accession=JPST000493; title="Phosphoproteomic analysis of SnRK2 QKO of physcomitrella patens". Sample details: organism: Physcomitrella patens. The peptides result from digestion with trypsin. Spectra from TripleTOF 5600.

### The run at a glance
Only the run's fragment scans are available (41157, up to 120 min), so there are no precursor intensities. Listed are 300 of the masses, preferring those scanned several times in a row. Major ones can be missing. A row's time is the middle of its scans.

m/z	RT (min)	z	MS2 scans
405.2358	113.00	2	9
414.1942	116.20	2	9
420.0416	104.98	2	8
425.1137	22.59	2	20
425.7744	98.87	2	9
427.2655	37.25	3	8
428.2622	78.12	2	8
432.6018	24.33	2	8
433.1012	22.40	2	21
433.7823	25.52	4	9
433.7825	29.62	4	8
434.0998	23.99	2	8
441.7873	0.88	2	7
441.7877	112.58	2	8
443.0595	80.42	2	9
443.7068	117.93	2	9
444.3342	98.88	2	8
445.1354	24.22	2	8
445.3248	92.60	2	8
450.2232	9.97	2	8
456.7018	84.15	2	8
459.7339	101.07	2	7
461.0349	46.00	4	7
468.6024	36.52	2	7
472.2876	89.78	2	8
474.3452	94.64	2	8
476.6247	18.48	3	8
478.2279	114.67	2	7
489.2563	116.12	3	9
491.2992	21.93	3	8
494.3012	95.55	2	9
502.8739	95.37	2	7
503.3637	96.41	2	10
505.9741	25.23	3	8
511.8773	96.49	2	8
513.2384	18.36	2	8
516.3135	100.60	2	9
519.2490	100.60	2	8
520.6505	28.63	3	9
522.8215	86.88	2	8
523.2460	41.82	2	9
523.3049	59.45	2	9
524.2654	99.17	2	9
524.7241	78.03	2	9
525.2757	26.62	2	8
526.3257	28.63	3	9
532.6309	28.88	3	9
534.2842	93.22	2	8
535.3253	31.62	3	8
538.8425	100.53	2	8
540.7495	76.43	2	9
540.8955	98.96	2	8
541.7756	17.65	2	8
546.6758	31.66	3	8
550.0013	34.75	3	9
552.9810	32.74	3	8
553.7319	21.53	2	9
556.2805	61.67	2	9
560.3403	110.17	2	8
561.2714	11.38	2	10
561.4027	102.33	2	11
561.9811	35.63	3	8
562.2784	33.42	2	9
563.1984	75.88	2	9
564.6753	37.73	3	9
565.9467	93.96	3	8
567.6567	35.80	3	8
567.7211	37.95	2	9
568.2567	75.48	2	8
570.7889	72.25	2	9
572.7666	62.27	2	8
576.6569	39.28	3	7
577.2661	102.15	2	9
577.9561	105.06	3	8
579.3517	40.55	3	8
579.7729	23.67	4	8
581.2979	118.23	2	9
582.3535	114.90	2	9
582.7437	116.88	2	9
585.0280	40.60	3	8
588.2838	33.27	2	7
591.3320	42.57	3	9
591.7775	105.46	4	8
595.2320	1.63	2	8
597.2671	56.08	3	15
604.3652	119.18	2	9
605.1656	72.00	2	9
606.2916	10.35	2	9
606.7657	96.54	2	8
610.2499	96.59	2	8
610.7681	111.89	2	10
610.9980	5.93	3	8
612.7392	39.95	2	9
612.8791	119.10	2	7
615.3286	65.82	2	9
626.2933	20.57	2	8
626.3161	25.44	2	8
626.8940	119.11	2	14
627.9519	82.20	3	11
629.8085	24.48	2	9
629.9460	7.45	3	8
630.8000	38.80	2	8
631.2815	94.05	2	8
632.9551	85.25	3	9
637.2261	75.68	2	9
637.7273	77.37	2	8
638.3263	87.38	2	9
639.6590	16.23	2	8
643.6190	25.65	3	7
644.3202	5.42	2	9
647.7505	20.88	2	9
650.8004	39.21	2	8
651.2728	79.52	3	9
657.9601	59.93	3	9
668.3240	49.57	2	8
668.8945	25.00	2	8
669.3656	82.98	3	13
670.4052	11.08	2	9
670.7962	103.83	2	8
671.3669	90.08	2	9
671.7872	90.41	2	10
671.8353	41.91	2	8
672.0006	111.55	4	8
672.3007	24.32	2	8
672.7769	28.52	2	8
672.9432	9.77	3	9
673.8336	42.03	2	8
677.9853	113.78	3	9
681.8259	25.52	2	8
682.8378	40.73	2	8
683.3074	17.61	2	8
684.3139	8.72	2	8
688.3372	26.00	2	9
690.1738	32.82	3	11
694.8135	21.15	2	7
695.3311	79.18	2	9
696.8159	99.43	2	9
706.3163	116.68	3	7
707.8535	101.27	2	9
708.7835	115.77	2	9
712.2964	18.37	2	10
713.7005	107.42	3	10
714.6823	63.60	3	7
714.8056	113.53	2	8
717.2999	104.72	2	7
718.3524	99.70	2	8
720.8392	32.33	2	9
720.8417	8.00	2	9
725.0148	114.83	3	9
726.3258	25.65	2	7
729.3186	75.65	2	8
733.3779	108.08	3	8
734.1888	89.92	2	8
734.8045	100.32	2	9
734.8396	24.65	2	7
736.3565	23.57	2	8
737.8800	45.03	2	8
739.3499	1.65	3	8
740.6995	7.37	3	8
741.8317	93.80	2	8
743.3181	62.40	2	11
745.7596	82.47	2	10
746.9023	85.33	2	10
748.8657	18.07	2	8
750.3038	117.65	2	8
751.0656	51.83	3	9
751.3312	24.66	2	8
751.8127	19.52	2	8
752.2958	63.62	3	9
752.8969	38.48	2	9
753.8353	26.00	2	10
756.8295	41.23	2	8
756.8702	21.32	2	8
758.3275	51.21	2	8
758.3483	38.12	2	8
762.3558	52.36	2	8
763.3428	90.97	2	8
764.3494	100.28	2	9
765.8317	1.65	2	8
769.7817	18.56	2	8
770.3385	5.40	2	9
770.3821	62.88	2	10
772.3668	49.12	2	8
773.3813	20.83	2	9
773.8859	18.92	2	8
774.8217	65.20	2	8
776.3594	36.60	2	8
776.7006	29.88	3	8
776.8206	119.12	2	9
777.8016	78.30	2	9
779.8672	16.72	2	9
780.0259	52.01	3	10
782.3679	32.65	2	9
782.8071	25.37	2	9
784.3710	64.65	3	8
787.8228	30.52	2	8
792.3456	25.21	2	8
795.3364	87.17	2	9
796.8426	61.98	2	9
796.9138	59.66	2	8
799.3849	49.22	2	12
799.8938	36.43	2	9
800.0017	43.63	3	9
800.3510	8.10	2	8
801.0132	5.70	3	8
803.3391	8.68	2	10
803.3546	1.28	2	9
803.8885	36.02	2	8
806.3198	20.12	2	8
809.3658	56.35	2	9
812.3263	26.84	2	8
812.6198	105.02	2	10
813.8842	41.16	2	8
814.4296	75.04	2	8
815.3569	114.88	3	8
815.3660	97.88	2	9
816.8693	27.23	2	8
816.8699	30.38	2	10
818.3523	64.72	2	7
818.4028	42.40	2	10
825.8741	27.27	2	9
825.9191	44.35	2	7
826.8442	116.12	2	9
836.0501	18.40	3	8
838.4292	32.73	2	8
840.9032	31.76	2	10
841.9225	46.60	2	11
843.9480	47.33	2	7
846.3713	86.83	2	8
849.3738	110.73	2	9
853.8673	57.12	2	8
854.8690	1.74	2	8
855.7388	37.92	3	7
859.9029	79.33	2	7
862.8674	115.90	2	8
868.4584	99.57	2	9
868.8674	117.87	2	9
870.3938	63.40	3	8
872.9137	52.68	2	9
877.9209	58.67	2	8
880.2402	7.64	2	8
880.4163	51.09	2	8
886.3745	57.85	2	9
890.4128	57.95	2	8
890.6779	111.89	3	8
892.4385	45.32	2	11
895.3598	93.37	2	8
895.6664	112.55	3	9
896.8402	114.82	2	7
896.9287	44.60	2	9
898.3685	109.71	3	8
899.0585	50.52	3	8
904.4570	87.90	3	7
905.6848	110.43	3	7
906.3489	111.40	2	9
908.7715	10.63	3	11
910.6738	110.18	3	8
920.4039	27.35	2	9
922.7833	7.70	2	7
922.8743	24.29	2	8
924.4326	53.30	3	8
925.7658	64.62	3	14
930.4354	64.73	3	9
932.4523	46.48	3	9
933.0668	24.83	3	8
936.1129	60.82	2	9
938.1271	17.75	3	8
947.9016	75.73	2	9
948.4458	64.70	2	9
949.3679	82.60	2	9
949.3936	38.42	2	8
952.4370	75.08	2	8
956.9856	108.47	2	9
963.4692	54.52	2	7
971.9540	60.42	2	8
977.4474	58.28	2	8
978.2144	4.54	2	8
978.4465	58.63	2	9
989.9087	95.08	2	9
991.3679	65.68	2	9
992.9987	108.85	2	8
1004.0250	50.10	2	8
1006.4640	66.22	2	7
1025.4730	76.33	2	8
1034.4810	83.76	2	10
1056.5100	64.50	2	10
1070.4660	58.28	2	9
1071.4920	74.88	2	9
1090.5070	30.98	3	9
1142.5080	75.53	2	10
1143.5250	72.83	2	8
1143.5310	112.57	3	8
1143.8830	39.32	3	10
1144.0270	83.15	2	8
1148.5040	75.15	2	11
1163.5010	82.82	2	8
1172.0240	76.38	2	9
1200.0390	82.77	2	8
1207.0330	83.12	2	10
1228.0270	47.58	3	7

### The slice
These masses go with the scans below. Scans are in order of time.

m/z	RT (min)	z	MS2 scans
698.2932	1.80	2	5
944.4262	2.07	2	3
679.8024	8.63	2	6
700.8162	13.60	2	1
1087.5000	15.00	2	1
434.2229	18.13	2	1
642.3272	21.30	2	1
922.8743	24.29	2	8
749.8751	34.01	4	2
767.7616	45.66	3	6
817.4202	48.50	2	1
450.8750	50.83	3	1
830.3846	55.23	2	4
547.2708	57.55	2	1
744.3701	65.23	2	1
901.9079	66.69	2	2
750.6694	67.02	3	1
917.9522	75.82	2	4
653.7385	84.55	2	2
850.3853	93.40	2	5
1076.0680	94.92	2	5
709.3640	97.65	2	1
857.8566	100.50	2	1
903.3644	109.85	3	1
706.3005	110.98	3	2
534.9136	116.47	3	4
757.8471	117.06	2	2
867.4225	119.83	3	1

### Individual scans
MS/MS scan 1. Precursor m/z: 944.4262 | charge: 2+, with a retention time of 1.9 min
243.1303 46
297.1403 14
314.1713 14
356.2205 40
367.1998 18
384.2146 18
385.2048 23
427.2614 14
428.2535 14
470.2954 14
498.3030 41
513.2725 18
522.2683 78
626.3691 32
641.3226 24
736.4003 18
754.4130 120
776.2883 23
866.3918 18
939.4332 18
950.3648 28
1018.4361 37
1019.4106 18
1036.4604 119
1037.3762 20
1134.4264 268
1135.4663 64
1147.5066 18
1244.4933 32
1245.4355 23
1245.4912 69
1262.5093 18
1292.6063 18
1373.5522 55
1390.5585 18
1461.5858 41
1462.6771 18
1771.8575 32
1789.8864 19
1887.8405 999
Rank 1: LELAAQQPSSSSS(+79.97)PSYR, probability 70% or LELAAQQPSSSS(+79.97)SPSYR, probability 20%
Same sequence; the site is what is uncertain.
Annotation, taking the likeliest candidate:
prec	1887.8405
y10	1134.4264
b7	754.4130
y10-H3PO4	1036.4604
y4	522.2683
y11-NH3	1245.4912
y12-NH3	1373.5522
b2	243.1303
y13	1461.5858
b3	356.2205
y11-H2O	1244.4933
y8	950.3648
int(ELAA)	385.2048
y6	776.2883
y9	1037.3762
y9-H3PO4	939.4332
b7-H2O	736.4003
y11	1262.5093
y12-H3PO4	1292.6063
y12	1390.5585
int(ELA)	314.1713
b4	427.2614

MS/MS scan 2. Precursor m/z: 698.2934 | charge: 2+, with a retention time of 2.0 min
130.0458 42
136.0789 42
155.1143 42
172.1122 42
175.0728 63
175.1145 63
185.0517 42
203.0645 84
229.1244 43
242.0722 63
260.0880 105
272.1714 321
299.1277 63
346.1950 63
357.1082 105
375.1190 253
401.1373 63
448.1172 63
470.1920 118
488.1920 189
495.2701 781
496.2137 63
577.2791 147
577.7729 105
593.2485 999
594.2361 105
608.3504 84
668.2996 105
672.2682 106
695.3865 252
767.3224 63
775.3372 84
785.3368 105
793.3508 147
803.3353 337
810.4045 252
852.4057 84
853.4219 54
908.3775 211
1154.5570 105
Rank 1: DSGDLDSLPGS(+79.97)PR, probability 99%
Annotation:
y5	593.2485
y5-H3PO4	495.2701
b8	803.3353
y2	272.1714
b4	375.1190
y7-H3PO4	695.3865
y8-H3PO4	810.4045
y8	908.3775
b5	488.1920
y7	793.3508
b5-H2O	470.1920
b3	260.0880
b4-H2O	357.1082
b8-H2O	785.3368
b2	203.0645
y6-H3PO4	608.3504
y7-H2O	775.3372
a2	175.0728
y1	175.1145
b3-H2O	242.0722
b2-H2O	185.0517

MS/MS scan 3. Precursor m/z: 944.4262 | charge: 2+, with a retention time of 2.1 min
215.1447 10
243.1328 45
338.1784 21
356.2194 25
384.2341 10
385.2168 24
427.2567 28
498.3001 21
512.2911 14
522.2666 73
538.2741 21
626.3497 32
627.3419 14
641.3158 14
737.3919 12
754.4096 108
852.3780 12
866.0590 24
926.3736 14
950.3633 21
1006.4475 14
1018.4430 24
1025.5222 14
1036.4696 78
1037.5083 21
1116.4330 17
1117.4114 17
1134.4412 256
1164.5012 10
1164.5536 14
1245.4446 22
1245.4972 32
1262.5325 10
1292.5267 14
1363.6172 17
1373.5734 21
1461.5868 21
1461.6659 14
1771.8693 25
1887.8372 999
Rank 1: LELAAQQPSSSSS(+79.97)PSYR, probability 65% or LELAAQQPSSSS(+79.97)SPSYR, probability 15% or LELAAQQPSSS(+79.97)SSPSYR, probability 15%
Same sequence; the site is what is uncertain.
Annotation, taking the likeliest candidate:
prec	1887.8372
y10	1134.4412
b7	754.4096
y10-H3PO4	1036.4696
y4	522.2666
b2	243.1328
y11-NH3	1245.4972
b6	626.3497
b4	427.2567
b3	356.2194
y8	950.3633
y13	1461.5868
y2	338.1784
b5	498.3001
y13-H3PO4	1363.6172
y10-H2O	1116.4330
y10-NH3	1117.4114
b10	1025.5222
b7-NH3	737.3919
y8-H3PO4	852.3780

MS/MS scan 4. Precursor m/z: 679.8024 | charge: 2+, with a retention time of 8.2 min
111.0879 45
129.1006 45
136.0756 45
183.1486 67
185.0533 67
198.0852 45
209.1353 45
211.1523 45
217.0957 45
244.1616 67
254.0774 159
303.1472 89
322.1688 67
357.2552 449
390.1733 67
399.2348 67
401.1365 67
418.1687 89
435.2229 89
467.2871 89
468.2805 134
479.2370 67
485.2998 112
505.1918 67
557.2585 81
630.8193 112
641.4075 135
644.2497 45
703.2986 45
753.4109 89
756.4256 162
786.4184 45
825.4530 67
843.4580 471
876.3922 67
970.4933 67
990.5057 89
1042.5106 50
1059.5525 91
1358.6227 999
Rank 1: SNS(+79.97)FSDGVQPLK, probability 85% or S(+79.97)NSFSDGVQPLK, probability 15%
Same sequence; the site is what is uncertain.
Annotation, taking the likeliest candidate:
y8	843.4580
y3	357.2552
y7	756.4256
y6	641.4075
y4-NH3	468.2805
prec-H3PO4^2	630.8193
y4	485.2998
y10-H3PO4	1059.5525
b4-H3PO4	418.1687
y9	990.5057
b2-NH3	185.0533
y8-H2O	825.4530
y1-H2O	129.1006

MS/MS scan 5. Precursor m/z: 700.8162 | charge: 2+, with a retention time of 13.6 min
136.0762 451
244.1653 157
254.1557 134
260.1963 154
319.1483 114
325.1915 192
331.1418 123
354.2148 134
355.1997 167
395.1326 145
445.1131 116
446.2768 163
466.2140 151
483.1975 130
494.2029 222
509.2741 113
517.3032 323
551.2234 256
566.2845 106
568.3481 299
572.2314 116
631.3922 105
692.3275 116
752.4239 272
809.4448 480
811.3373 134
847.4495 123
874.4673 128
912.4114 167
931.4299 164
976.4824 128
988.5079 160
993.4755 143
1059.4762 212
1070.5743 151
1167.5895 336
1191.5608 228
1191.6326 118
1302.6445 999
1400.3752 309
Rank 1: YS(+79.97)GGFGPSPVQPK, probability 98%
Annotation:
y8	809.4448
Y immonium	136.0762
y5	568.3481
y7	752.4239
b6-H3PO4	551.2234
b5-H3PO4	494.2029
b11-H3PO4	1059.4762
y3-NH3	355.1997
b10-H3PO4	931.4299
y2	244.1653
y11	1070.5743
y3-H2O	354.2148
b4	445.1131
int(PSPVQ)	509.2741

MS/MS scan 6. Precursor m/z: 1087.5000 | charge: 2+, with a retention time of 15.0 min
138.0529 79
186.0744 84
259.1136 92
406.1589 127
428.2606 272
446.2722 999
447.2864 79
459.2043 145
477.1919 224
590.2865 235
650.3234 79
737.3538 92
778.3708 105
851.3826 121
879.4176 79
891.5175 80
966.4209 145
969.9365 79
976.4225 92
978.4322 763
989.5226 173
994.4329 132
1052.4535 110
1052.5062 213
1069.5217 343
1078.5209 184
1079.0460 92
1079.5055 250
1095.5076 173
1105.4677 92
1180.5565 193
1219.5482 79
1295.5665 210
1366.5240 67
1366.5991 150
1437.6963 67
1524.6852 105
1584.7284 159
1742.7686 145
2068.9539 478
Rank 1: EFEAIFNDLTDTQM(+15.99)ANVIS, probability 99%
Annotation:
b18	2068.9539
b9	1079.5055
b5	590.2865
b4	477.1919
b11	1295.5665
b10	1180.5565
y10	1095.5076
y14	1584.7284
b8	966.4209
b15	1742.7686
y9	994.4329
b3	406.1589
b7	851.3826
y7	778.3708
b13	1524.6852
y9-H2O	976.4225
b6	737.3538
y8	879.4176
y6	650.3234

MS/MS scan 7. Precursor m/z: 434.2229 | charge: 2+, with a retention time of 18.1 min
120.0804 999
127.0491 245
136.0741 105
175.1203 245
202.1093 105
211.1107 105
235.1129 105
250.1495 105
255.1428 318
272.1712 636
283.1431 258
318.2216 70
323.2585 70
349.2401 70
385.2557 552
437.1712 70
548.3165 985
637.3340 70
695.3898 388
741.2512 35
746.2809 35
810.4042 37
Rank 1: GDFYIPR, probability 99%
Annotation:
F immonium	120.0804
y4	548.3165
y2	272.1712
y3	385.2557
y5	695.3898
y2-NH3	255.1428
y1	175.1203
Y immonium	136.0741
y6	810.4042

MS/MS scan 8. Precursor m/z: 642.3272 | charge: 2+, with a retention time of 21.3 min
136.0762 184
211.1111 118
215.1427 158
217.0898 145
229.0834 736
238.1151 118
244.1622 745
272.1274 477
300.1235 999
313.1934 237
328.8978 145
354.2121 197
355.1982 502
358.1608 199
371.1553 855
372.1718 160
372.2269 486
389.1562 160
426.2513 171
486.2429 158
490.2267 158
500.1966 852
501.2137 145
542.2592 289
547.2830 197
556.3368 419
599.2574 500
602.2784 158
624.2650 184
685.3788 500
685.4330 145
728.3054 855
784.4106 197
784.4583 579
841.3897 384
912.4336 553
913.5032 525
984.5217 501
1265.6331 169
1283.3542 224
Rank 1: (+42.01)-ADAAEVEIAQPK, probability 99%
Annotation:
b3	300.1235
b4	371.1553
b7	728.3054
b5	500.1966
y2	244.1622
b2	229.0834
y7	784.4583
b9	912.4336
y8	913.5032
y3-NH3	355.1982
y9	984.5217
b6	599.2574
y6	685.3788
y3	372.2269
a3	272.1274
y5	556.3368
b8	841.3897
int(EVE)	358.1608
y3-H2O	354.2121

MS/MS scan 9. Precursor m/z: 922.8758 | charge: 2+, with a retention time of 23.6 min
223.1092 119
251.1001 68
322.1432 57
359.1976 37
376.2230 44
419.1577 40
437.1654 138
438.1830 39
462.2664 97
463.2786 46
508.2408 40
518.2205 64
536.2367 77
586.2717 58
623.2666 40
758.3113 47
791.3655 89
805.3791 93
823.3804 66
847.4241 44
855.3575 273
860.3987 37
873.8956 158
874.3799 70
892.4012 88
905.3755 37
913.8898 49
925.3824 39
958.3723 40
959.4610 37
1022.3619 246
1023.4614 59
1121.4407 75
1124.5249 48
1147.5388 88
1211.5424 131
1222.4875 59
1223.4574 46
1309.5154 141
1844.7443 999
Rank 1: SYADVSTVS(+79.97)PGDYTM(+15.99)R, probability 99%
Annotation:
prec	1844.7443
y7	855.3575
y8	1022.3619
prec-H3PO4^2	873.8956
y11	1309.5154
b4	437.1654
y11-H3PO4	1211.5424
a2	223.1092
b8-H2O	805.3791
y7-CH4SO	791.3655
b9-H3PO4	892.4012
b5	536.2367
y9	1121.4407
b2	251.1001
b8	823.3804
b5-H2O	518.2205
y9-H3PO4	1023.4614
y10	1222.4875
y4	586.2717
b3	322.1432
y10-H3PO4	1124.5249
y6	758.3113
b4-H2O	419.1577
a5	508.2408
b6	623.2666
y8-CH4SO	958.3723

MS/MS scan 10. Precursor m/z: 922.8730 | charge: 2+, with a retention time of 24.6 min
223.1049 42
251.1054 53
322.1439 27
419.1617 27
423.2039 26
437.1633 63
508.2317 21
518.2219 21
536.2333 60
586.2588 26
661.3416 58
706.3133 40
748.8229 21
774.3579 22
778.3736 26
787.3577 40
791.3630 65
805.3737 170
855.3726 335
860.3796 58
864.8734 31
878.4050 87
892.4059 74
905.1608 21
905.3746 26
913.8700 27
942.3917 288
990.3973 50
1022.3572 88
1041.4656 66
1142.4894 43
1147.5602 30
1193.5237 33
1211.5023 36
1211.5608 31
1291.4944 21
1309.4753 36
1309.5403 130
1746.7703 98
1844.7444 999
Same precursor as scan 9. A modification may sit on another residue here, which would move the fragments between the two sites. Shared peaks include scan 9's b2, b3, b4, b5, y4 and y7.
Rank 1: SYADVS(+79.97)TVSPGDYTM(+15.99)R, probability 70% or SYADVST(+79.97)VSPGDYTM(+15.99)R, probability 30%
Same sequence; the site is what is uncertain.
Annotation, taking the likeliest candidate:
prec	1844.7444
y7	855.3726
y8	942.3917
b8-H3PO4	805.3737
y8-CH4SO	878.4050
b9-H3PO4	892.4059
y9	1041.4656
b4	437.1633
b5	536.2333
b2	251.1054
b9	990.3973
a2	223.1049
b7-H3PO4	706.3133
b3	322.1439
b4-H2O	419.1617
prec-H2O^2	913.8700
y3	423.2039
y4	586.2588
y11-H2O	1291.4944
b5-H2O	518.2219

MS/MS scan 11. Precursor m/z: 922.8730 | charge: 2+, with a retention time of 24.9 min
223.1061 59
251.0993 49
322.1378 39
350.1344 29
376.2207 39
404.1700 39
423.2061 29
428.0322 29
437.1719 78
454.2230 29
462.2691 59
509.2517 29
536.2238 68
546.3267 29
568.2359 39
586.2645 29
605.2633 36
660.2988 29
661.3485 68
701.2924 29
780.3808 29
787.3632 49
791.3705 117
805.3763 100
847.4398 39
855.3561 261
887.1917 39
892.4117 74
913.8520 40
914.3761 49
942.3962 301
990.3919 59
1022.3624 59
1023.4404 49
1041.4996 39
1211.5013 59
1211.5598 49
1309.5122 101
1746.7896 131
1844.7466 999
Rank 1: SYADVSTVS(+79.97)PGDYTM(+15.99)R, probability 50% or SYADVS(+79.97)TVSPGDYTM(+15.99)R, probability 35% or SYADVST(+79.97)VSPGDYTM(+15.99)R, probability 15%
Same sequence; the site is what is uncertain.
Annotation, taking the likeliest candidate:
prec	1844.7466
y7	855.3561
y7-CH4SO	791.3705
y11	1309.5122
b8-H2O	805.3763
b4	437.1719
b9-H3PO4	892.4117
a2	223.1061
b9	990.3919
y8	1022.3624
y11-H3PO4	1211.5598
prec-NH3^2	914.3761
b2	251.0993
y9-H3PO4	1023.4404
prec-H2O^2	913.8520
b3	322.1378
b6-H2O	605.2633
int(YAD)	350.1344
y3	423.2061
y4	586.2645
y5	701.2924

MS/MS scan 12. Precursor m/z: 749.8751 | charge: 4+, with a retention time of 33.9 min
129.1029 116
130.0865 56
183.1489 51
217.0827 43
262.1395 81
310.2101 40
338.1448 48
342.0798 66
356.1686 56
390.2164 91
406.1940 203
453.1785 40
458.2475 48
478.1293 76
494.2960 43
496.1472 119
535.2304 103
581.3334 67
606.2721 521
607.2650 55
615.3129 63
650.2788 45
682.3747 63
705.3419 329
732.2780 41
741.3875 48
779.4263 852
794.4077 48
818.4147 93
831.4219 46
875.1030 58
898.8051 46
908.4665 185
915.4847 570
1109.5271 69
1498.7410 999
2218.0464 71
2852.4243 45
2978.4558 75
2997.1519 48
Rank 1: (-17.03)-QQRRNLY(+79.97)FFFVFVFYVFILC(+57.02)AR, probability 35% or (-17.03)-QQRRNLYFFFVFVFY(+79.97)VFILC(+57.02)AR, probability 25%
Same sequence; the site is what is uncertain.
Annotation, taking the likeliest candidate:
prec^2	1498.7410
b6	779.4263
y3	406.1940
b6^2	390.2164
b16	2218.0464
b16^2	1109.5271
b9-NH3^2	650.2788

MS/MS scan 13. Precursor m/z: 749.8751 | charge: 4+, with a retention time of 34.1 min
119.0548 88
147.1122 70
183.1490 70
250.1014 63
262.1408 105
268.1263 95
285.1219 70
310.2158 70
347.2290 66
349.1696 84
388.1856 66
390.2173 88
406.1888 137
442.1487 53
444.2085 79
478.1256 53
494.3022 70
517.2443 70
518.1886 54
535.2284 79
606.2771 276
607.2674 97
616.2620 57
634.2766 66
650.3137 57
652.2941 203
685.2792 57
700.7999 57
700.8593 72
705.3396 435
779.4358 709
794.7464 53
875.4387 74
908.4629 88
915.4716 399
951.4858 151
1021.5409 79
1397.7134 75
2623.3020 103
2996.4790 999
Rank 1: (-17.03)-QQRRNLY(+79.97)FFFVFVFYVFILC(+57.02)AR, probability 35% or (-17.03)-QQRRNLYFFFVFVFY(+79.97)VFILC(+57.02)AR, probability 20%
Same sequence; the site is what is uncertain.
Annotation, taking the likeliest candidate:
prec	2996.4790
b6	779.4358
y3	406.1888
b6^2	390.2173

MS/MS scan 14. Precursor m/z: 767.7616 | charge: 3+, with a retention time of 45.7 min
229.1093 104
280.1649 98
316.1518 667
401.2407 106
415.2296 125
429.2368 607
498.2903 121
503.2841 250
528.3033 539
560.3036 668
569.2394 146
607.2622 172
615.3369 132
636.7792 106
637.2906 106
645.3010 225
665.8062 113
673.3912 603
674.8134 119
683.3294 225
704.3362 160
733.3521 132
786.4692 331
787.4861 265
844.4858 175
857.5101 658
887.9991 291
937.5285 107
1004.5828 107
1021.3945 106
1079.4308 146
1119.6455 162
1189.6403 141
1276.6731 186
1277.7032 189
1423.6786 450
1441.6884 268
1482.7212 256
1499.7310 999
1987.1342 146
Rank 1: SDIIVSPSILSANFAILGDQIK, probability 99%
Annotation:
y5	560.3036
b3	316.1518
y8	857.5101
b4	429.2368
y6	673.3912
b5	528.3033
y7	786.4692
y4	503.2841
y12	1276.6731
y11	1189.6403
b6	615.3369
int(PSILS)	498.2903
y9	1004.5828
a4	401.2407

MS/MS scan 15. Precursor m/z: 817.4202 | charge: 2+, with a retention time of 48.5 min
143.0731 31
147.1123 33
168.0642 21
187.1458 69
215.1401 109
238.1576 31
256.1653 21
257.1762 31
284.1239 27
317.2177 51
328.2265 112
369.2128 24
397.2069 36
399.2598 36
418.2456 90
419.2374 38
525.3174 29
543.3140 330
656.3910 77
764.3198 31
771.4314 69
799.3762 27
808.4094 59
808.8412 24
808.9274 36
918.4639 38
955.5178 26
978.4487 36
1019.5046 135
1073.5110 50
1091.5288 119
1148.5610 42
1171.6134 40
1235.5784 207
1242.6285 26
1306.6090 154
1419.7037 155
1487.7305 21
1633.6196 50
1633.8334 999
Rank 1: TILASETM(+15.99)DLPEGIK, probability 99%
Annotation:
prec	1633.8334
y5	543.3140
y11	1235.5784
y13	1419.7037
y12	1306.6090
y9	1019.5046
b10	1091.5288
b3	328.2265
b2	215.1401
y6	656.3910
a2	187.1458
y7	771.4314
prec-H2O^2	808.4094
y3	317.2177
b10-H2O	1073.5110
y10	1148.5610
y8	918.4639
b4	399.2598
int(LPEG)	397.2069
b9	978.4487
y1	147.1123
int(PEG)	284.1239
y12-CH4SO	1242.6285
b14	1487.7305

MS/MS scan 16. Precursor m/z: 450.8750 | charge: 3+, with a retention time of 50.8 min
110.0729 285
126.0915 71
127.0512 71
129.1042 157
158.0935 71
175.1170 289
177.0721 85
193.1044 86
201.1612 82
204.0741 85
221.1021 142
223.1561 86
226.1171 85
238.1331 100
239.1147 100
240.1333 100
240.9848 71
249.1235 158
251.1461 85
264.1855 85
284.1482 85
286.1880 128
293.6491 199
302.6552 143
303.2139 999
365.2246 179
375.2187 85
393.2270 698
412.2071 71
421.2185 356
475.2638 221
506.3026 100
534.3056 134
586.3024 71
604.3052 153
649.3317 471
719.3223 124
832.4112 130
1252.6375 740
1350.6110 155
Rank 1: S(+79.97)LTHIDEGDKR, probability 70% or SLT(+79.97)HIDEGDKR, probability 25%
Same sequence; the site is what is uncertain.
Annotation, taking the likeliest candidate:
y2	303.2139
b6-H3PO4	649.3317
b4-H3PO4	421.2185
y1	175.1170
H immonium	110.0729
y4	475.2638
y5-H2O^2	293.6491
y5	604.3052
y5^2	302.6552
int(TH-H2O)	221.1021
b5-H3PO4	534.3056
y7	832.4112
y2-NH3	286.1880
y6	719.3223
y4^2	238.1331
int(TH)	239.1147
y1-NH3	158.0935
y5-H2O	586.3024

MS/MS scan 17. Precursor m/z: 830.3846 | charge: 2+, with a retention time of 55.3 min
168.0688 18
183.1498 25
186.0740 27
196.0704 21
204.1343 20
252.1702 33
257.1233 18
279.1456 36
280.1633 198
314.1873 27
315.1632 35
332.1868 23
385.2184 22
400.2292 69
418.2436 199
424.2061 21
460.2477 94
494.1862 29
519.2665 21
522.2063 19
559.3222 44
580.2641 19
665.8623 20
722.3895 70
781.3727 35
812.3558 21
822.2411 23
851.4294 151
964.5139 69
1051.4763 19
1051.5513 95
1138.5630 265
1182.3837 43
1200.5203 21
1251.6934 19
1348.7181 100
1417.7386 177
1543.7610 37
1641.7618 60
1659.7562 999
Rank 1: GSS(+79.97)PLSSIEYVQQGK, probability 85% or GS(+79.97)SPLSSIEYVQQGK, probability 10%
Same sequence; the site is what is uncertain.
Annotation, taking the likeliest candidate:
y10	1138.5630
y13-H3PO4	1417.7386
y7	851.4294
y12	1348.7181
y9	1051.5513
y4	460.2477
y6	722.3895
y8	964.5139
y5	559.3222
y3-NH3	315.1632
y3	332.1868
b11	1200.5203
y2	204.1343
y12-H2O^2	665.8623
b5	522.2063

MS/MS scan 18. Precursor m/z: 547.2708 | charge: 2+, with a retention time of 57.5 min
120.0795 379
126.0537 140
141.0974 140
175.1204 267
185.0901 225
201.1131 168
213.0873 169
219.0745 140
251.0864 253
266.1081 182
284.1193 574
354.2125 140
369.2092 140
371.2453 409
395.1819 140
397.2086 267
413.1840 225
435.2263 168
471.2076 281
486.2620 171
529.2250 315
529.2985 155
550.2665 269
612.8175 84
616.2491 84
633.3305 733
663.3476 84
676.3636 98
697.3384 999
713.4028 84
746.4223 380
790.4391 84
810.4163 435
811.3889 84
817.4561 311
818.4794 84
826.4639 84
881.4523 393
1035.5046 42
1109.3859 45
Rank 1: DPALFDM(+15.99)LR, probability 99%
Annotation:
y5	697.3384
b3	284.1193
y6	810.4163
y7	881.4523
y6-CH4SO	746.4223
F immonium	120.0795
y7-CH4SO	817.4561
y4	550.2665
y1	175.1204
b4	397.2086
a2	185.0901
b2	213.0873

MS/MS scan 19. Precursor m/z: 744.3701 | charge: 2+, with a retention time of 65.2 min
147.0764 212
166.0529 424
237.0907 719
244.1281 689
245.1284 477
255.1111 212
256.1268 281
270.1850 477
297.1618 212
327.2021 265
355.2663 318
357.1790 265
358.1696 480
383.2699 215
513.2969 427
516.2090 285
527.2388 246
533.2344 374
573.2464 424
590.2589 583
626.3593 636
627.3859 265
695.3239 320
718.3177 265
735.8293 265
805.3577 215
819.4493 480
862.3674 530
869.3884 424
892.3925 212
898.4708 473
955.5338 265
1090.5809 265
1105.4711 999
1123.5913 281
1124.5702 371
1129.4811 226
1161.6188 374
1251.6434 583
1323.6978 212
Rank 1: IGVIGWGSQGPAQAM(+15.99), probability 99%
Annotation:
y11	1105.4711
y2	237.0907
b6	626.3593
y6	590.2589
b13	1251.6434
y9	862.3674
b3	270.1850
b9	898.4708
y1	166.0529
y5	533.2344
y5-NH3	516.2090
b12	1123.5913
int(GVIG)	327.2021
y7	718.3177
b4	383.2699
y8	805.3577

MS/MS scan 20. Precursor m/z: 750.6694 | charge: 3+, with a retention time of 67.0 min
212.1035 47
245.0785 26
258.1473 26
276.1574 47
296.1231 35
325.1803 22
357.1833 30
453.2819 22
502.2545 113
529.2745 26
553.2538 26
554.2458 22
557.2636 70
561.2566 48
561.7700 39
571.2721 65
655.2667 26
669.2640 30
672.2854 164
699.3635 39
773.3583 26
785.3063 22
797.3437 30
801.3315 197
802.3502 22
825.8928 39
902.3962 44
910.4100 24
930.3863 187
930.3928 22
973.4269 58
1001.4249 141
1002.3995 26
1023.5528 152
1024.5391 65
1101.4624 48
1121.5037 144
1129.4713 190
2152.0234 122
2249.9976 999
Rank 1: RAEAEDEEAQPNLKS(+79.97)PEEK, probability 99%
Annotation:
b7	801.3315
b10	1129.4713
b8	930.3863
b6	672.2854
y9-H3PO4	1023.5528
y9	1121.5037
b9	1001.4249
y4	502.2545
b5	557.2636
y5-H3PO4	571.2721
y9^2	561.2566
int(PN)	212.1035
y2	276.1574
b15-H3PO4^2	825.8928
y6-H3PO4	699.3635
b3	357.1833
y6	797.3437
b6-NH3	655.2667
y2-H2O	258.1473
y7	910.4100
int(PNLK)	453.2819

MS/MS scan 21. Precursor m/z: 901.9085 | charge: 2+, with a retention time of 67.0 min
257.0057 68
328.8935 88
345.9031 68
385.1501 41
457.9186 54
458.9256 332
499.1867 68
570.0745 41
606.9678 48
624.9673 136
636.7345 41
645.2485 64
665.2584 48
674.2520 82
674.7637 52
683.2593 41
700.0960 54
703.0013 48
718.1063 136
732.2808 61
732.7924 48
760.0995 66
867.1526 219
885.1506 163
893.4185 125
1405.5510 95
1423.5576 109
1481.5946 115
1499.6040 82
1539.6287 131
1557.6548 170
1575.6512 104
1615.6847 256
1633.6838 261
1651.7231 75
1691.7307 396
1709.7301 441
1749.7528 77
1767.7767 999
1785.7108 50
Rank 1: no peptide assigned

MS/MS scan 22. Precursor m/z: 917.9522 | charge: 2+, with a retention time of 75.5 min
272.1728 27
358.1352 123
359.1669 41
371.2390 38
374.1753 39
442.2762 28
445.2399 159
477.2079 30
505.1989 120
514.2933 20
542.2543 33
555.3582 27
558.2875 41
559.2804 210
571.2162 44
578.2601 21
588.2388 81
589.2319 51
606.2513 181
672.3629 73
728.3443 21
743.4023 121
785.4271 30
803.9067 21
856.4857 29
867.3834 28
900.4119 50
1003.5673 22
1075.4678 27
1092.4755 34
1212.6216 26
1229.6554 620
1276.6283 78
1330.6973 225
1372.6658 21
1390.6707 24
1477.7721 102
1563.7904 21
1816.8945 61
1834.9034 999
Rank 1: NDQFTPEFIAINPNSK, probability 99%
Annotation:
prec	1834.9034
y11	1229.6554
y12	1330.6973
y5	559.2804
b5	606.2513
y4	445.2399
b3	358.1352
y7	743.4023
b4	505.1989
y13	1477.7721
b5-H2O	588.2388
b11	1276.6283
y6	672.3629
b5-NH3	589.2319
y10-NH3^2	558.2875
y5-NH3	542.2543
a4	477.2079
y8	856.4857
b9-NH3	1075.4678
y11-NH3	1212.6216
b12	1390.6707
y9	1003.5673
a5	578.2601
b12-H2O	1372.6658

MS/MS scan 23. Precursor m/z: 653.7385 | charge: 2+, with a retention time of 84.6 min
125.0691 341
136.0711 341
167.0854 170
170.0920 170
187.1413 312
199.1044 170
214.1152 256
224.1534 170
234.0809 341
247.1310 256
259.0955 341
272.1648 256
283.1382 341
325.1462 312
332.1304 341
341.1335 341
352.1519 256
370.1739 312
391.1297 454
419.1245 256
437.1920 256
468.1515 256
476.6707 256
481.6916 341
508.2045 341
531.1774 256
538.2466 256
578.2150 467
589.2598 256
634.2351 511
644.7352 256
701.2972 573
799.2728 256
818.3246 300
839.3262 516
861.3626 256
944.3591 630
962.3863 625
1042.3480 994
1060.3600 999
Rank 1: VNS(+79.97)SPSM(+15.99)C(+57.02)TLD, probability 55% or VNSS(+79.97)PSM(+15.99)C(+57.02)TLD, probability 45%
Same sequence; the site is what is uncertain.
Annotation, taking the likeliest candidate:
b9	1060.3600
b9-H2O	1042.3480
b9-H3PO4	962.3863
b7-H3PO4	701.2972
y7	839.3262
b6-H2O	634.2351
b3-H3PO4	283.1382
int(PSM(+15.99))	332.1304
y4	508.2045
b4-H3PO4	370.1739
b7	799.2728
b2	214.1152
y2	247.1310
b4	468.1515
prec-H2O^2	644.7352

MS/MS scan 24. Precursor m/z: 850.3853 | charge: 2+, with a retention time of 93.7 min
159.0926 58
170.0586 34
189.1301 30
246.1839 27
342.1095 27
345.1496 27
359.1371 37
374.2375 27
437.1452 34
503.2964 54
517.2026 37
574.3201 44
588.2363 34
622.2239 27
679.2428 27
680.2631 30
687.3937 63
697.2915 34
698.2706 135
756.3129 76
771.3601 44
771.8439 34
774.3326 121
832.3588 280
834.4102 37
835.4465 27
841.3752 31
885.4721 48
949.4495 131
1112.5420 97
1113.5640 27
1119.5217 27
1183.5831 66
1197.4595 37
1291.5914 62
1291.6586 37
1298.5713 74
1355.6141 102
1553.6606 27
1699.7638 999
Rank 1: SAWGDAYDM(+15.99)LAEQVK, probability 99%
Annotation:
prec	1699.7638
y8	949.4495
y12	1355.6141
y9	1112.5420
y11	1298.5713
y10	1183.5831
y6	687.3937
W immonium	159.0926
y8-CH4SO	885.4721
y5	574.3201
y13^2	771.3601
int(WGD)	359.1371
b5	517.2026
b6	588.2363
prec-H2O^2	841.3752
y2	246.1839
b3	345.1496
y3	374.2375
b14	1553.6606

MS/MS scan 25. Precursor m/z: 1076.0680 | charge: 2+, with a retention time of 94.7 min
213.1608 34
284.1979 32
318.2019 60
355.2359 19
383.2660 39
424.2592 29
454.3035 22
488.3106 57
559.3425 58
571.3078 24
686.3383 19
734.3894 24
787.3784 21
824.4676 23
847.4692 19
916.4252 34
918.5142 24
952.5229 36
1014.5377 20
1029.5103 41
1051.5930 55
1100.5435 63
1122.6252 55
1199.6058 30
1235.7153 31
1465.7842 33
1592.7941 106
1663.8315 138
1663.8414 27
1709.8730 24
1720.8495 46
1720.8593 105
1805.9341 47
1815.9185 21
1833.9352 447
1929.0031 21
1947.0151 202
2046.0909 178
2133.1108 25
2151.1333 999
Rank 1: GVITAEDTELAVQHGAAGIIVS, probability 99%
Annotation:
prec	2151.1333
b19	1833.9352
b20	1947.0151
b21	2046.0909
b17	1663.8315
b16	1592.7941
b11	1100.5435
y3	318.2019
y6	559.3425
y5	488.3106
y11	1051.5930
y12	1122.6252
a19	1805.9341
b18	1720.8495
b10	1029.5103
int(GIIV)	383.2660
y10	952.5229
int(VI)	213.1608
b9	916.4252
int(LAV)	284.1979
y13	1235.7153
b12	1199.6058
b5-H2O	424.2592
y17	1709.8730
b6	571.3078
y9	824.4676
b19-H2O	1815.9185
b8	787.3784
b20-H2O	1929.0031
b21-H2O^2	1014.5377
b7	686.3383
int(AGII)	355.2359

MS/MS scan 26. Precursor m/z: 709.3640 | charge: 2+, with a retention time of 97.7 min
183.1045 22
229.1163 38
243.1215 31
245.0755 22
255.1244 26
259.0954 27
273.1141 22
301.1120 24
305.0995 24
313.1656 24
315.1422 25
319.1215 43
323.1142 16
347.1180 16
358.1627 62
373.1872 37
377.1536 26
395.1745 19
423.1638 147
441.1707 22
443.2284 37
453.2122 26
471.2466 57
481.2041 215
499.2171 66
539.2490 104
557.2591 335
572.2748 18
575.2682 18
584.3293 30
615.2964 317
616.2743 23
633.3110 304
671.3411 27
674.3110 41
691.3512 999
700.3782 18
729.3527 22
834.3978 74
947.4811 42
Rank 1: LDELIYVESHLS, probability 90%
Annotation:
y7	834.3978
b3	358.1627
b4	471.2466
y8	947.4811
b2	229.1163
y4	443.2284
b5	584.3293
y6	671.3411
y5	572.2748

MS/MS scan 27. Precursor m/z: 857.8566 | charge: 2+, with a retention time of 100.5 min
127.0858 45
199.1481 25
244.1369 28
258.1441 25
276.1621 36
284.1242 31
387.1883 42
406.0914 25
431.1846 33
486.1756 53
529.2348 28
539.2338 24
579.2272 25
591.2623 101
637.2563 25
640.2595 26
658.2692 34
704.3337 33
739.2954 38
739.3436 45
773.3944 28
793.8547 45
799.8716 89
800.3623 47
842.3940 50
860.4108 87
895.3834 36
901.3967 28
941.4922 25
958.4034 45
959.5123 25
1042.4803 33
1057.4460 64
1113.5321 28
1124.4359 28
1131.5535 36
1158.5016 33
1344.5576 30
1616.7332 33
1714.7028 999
Rank 1: GPESDATVS(+79.97)SIGEEEK, probability 90% or GPESDATVSS(+79.97)IGEEEK, probability 5%
Same sequence; the site is what is uncertain.
Annotation, taking the likeliest candidate:
prec	1714.7028
y5	591.2623
y8-H3PO4	860.4108
y9	1057.4460
b5	486.1756
a2	127.0858
y3-H2O	387.1883
y11-H3PO4	1131.5535
b7	658.2692
y10	1158.5016
y6	704.3337
b3	284.1242
y12	1344.5576
y9^2	529.2348
b11	1124.4359
b7-H2O	640.2595
y2-H2O	258.1441

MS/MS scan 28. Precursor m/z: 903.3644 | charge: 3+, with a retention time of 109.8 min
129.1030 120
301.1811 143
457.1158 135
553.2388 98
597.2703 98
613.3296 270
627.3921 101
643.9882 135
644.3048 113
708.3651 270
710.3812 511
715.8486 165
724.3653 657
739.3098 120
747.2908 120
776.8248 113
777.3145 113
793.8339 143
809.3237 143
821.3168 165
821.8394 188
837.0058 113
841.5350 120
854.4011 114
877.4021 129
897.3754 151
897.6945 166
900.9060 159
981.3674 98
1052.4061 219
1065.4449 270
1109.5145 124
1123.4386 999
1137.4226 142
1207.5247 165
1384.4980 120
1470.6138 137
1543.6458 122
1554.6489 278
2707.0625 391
Rank 1: M(+15.99)YQGGAGGAAGGAPSY(+79.97)GGDDDAAPSGAGPK with an M+2 precursor, probability 30% or M(+15.99)YQGGAGGAAGGAPS(+79.97)YGGDDDAAPSGAGPK with an M+2 precursor, probability 25%
Same sequence; the site is what is uncertain.
Annotation, taking the likeliest candidate:
y7	613.3296
b13	1065.4449
y17^2	821.3168
y3	301.1811
b9	809.3237
y1-H2O	129.1030

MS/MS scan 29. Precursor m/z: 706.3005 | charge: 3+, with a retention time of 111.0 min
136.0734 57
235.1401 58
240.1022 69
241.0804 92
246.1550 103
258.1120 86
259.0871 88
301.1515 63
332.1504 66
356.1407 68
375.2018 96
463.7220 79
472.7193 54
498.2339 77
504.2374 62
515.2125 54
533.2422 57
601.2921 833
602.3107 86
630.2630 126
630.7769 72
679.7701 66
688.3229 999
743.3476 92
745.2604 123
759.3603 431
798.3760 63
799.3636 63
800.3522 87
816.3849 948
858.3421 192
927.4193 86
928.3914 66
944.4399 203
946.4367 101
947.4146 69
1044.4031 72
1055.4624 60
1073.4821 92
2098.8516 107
Rank 1: VYS(+79.97)NSNLGEEQGASPEEAR, probability 55% or VYSNS(+79.97)NLGEEQGASPEEAR, probability 35% or VY(+79.97)SNSNLGEEQGASPEEAR, probability 5%
Same sequence; the site is what is uncertain.
Annotation, taking the likeliest candidate:
y6	688.3229
y8	816.3849
y5	601.2921
y7	759.3603
y9	944.4399
b7	858.3421
b6	745.2604
y2	246.1550
b9-H3PO4	946.4367
y3	375.2018
y10	1073.4821
y9-NH3	927.4193
y9-H2O^2	463.7220
b9	1044.4031
y8-NH3	799.3636
y5^2	301.1515
y8-H2O	798.3760
y4	504.2374
y10-H2O	1055.4624
a2	235.1401
Y immonium	136.0734
b5-H3PO4	533.2422
y9^2	472.7193

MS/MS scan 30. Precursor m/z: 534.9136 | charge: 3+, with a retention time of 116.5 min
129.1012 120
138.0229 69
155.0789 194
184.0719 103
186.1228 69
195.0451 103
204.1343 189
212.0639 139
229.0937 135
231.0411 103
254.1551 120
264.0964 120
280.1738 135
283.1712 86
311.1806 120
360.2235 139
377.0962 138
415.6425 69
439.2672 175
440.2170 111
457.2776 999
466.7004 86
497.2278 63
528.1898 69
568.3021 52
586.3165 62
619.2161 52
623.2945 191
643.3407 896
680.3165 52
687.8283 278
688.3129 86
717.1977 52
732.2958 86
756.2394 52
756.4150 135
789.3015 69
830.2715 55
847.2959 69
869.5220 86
Rank 1: NNPC(+305.07)LIGEPGVGK, probability 90%
Annotation:
y5	457.2776
y7	643.3407
y11^2	687.8283
y2	204.1343
b2-NH3	212.0639
y4	360.2235
y8	756.4150
b2	229.0937
y1-H2O	129.1012
y9	869.5220
y2-H2O	186.1228
b5	847.2959
y6	586.3165
b5-NH3	830.2715
b4-NH3	717.1977
y6-H2O	568.3021

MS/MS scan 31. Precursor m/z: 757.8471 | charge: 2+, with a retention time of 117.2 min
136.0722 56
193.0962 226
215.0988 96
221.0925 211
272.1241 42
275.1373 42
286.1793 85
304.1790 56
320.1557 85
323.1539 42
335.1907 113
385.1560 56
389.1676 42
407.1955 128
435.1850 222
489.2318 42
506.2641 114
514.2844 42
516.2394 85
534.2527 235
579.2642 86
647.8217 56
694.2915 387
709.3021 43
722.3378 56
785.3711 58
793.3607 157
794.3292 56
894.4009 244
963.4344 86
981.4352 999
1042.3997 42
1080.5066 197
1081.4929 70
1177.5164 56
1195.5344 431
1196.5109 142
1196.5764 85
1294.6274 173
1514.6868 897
Rank 1: GYVDVSTVDDETSK, probability 99%
Annotation:
y9	981.4352
prec	1514.6868
y11	1195.5344
y6	694.2915
y8	894.4009
b5	534.2527
a2	193.0962
b4	435.1850
b2	221.0925
y10	1080.5066
y7	793.3607
a4	407.1955
a5	506.2641
y3	335.1907
y5	579.2642
y9-H2O	963.4344
b3	320.1557
b5-H2O	516.2394
b7	722.3378
y11-H2O	1177.5164

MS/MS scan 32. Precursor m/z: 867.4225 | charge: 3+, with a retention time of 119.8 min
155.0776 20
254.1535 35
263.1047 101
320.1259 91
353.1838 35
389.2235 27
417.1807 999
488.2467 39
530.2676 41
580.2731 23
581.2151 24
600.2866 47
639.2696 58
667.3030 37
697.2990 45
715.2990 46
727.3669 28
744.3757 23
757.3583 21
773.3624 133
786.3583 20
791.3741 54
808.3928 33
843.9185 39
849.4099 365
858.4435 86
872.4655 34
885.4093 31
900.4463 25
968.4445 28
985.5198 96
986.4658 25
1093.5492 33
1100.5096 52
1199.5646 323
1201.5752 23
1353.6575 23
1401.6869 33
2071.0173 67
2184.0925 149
Rank 1: VEVDHSFATNVPGVYAIGDVIPGPM(+15.99), probability 90%
Annotation:
y4	417.1807
b11	1199.5646
b21	2184.0925
y2	263.1047
y10	985.5198
y3	320.1259
b20	2071.0173
b10	1100.5096
b11^2	600.2866
y5	530.2676
b16^2	843.9185
b6	667.3030
y4-CH4SO	353.1838
y14	1401.6869
b15^2	808.3928
b8	885.4093
b9-H2O	968.4445
b17^2	900.4463
b9	986.4658
b5	580.2731
b13	1353.6575

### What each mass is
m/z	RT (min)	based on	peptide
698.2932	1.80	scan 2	DSGDLDSLPGS(+79.97)PR
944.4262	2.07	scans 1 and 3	LELAAQQPSSSSS(+79.97)PSYR (site uncertain)
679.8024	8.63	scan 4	SNS(+79.97)FSDGVQPLK (site uncertain)
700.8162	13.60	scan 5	YS(+79.97)GGFGPSPVQPK
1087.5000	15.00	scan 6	EFEAIFNDLTDTQM(+15.99)ANVIS
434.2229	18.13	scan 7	GDFYIPR
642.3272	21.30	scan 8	(+42.01)-ADAAEVEIAQPK
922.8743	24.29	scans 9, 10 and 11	SYADVSTVS(+79.97)PGDYTM(+15.99)R
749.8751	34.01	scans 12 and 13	(-17.03)-QQRRNLY(+79.97)FFFVFVFYVFILC(+57.02)AR (only a guess)
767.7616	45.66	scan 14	SDIIVSPSILSANFAILGDQIK
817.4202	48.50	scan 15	TILASETM(+15.99)DLPEGIK
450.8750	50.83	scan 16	S(+79.97)LTHIDEGDKR (site uncertain)
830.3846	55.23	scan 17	GSS(+79.97)PLSSIEYVQQGK (site uncertain)
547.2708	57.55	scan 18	DPALFDM(+15.99)LR
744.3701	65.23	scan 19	IGVIGWGSQGPAQAM(+15.99)
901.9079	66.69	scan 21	unlabelled
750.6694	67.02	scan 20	RAEAEDEEAQPNLKS(+79.97)PEEK
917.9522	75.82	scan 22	NDQFTPEFIAINPNSK
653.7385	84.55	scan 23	VNS(+79.97)SPSM(+15.99)C(+57.02)TLD (site uncertain)
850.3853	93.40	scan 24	SAWGDAYDM(+15.99)LAEQVK
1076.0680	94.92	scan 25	GVITAEDTELAVQHGAAGIIVS
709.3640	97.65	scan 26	LDELIYVESHLS
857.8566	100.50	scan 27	GPESDATVS(+79.97)SIGEEEK (site uncertain)
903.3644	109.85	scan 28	M(+15.99)YQGGAGGAAGGAPSY(+79.97)GGDDDAAPSGAGPK with an M+2 precursor (only a guess)
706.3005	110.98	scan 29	VYS(+79.97)NSNLGEEQGASPEEAR (site uncertain)
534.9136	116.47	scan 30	NNPC(+305.07)LIGEPGVGK
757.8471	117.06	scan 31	GYVDVSTVDDETSK
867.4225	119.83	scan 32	VEVDHSFATNVPGVYAIGDVIPGPM(+15.99)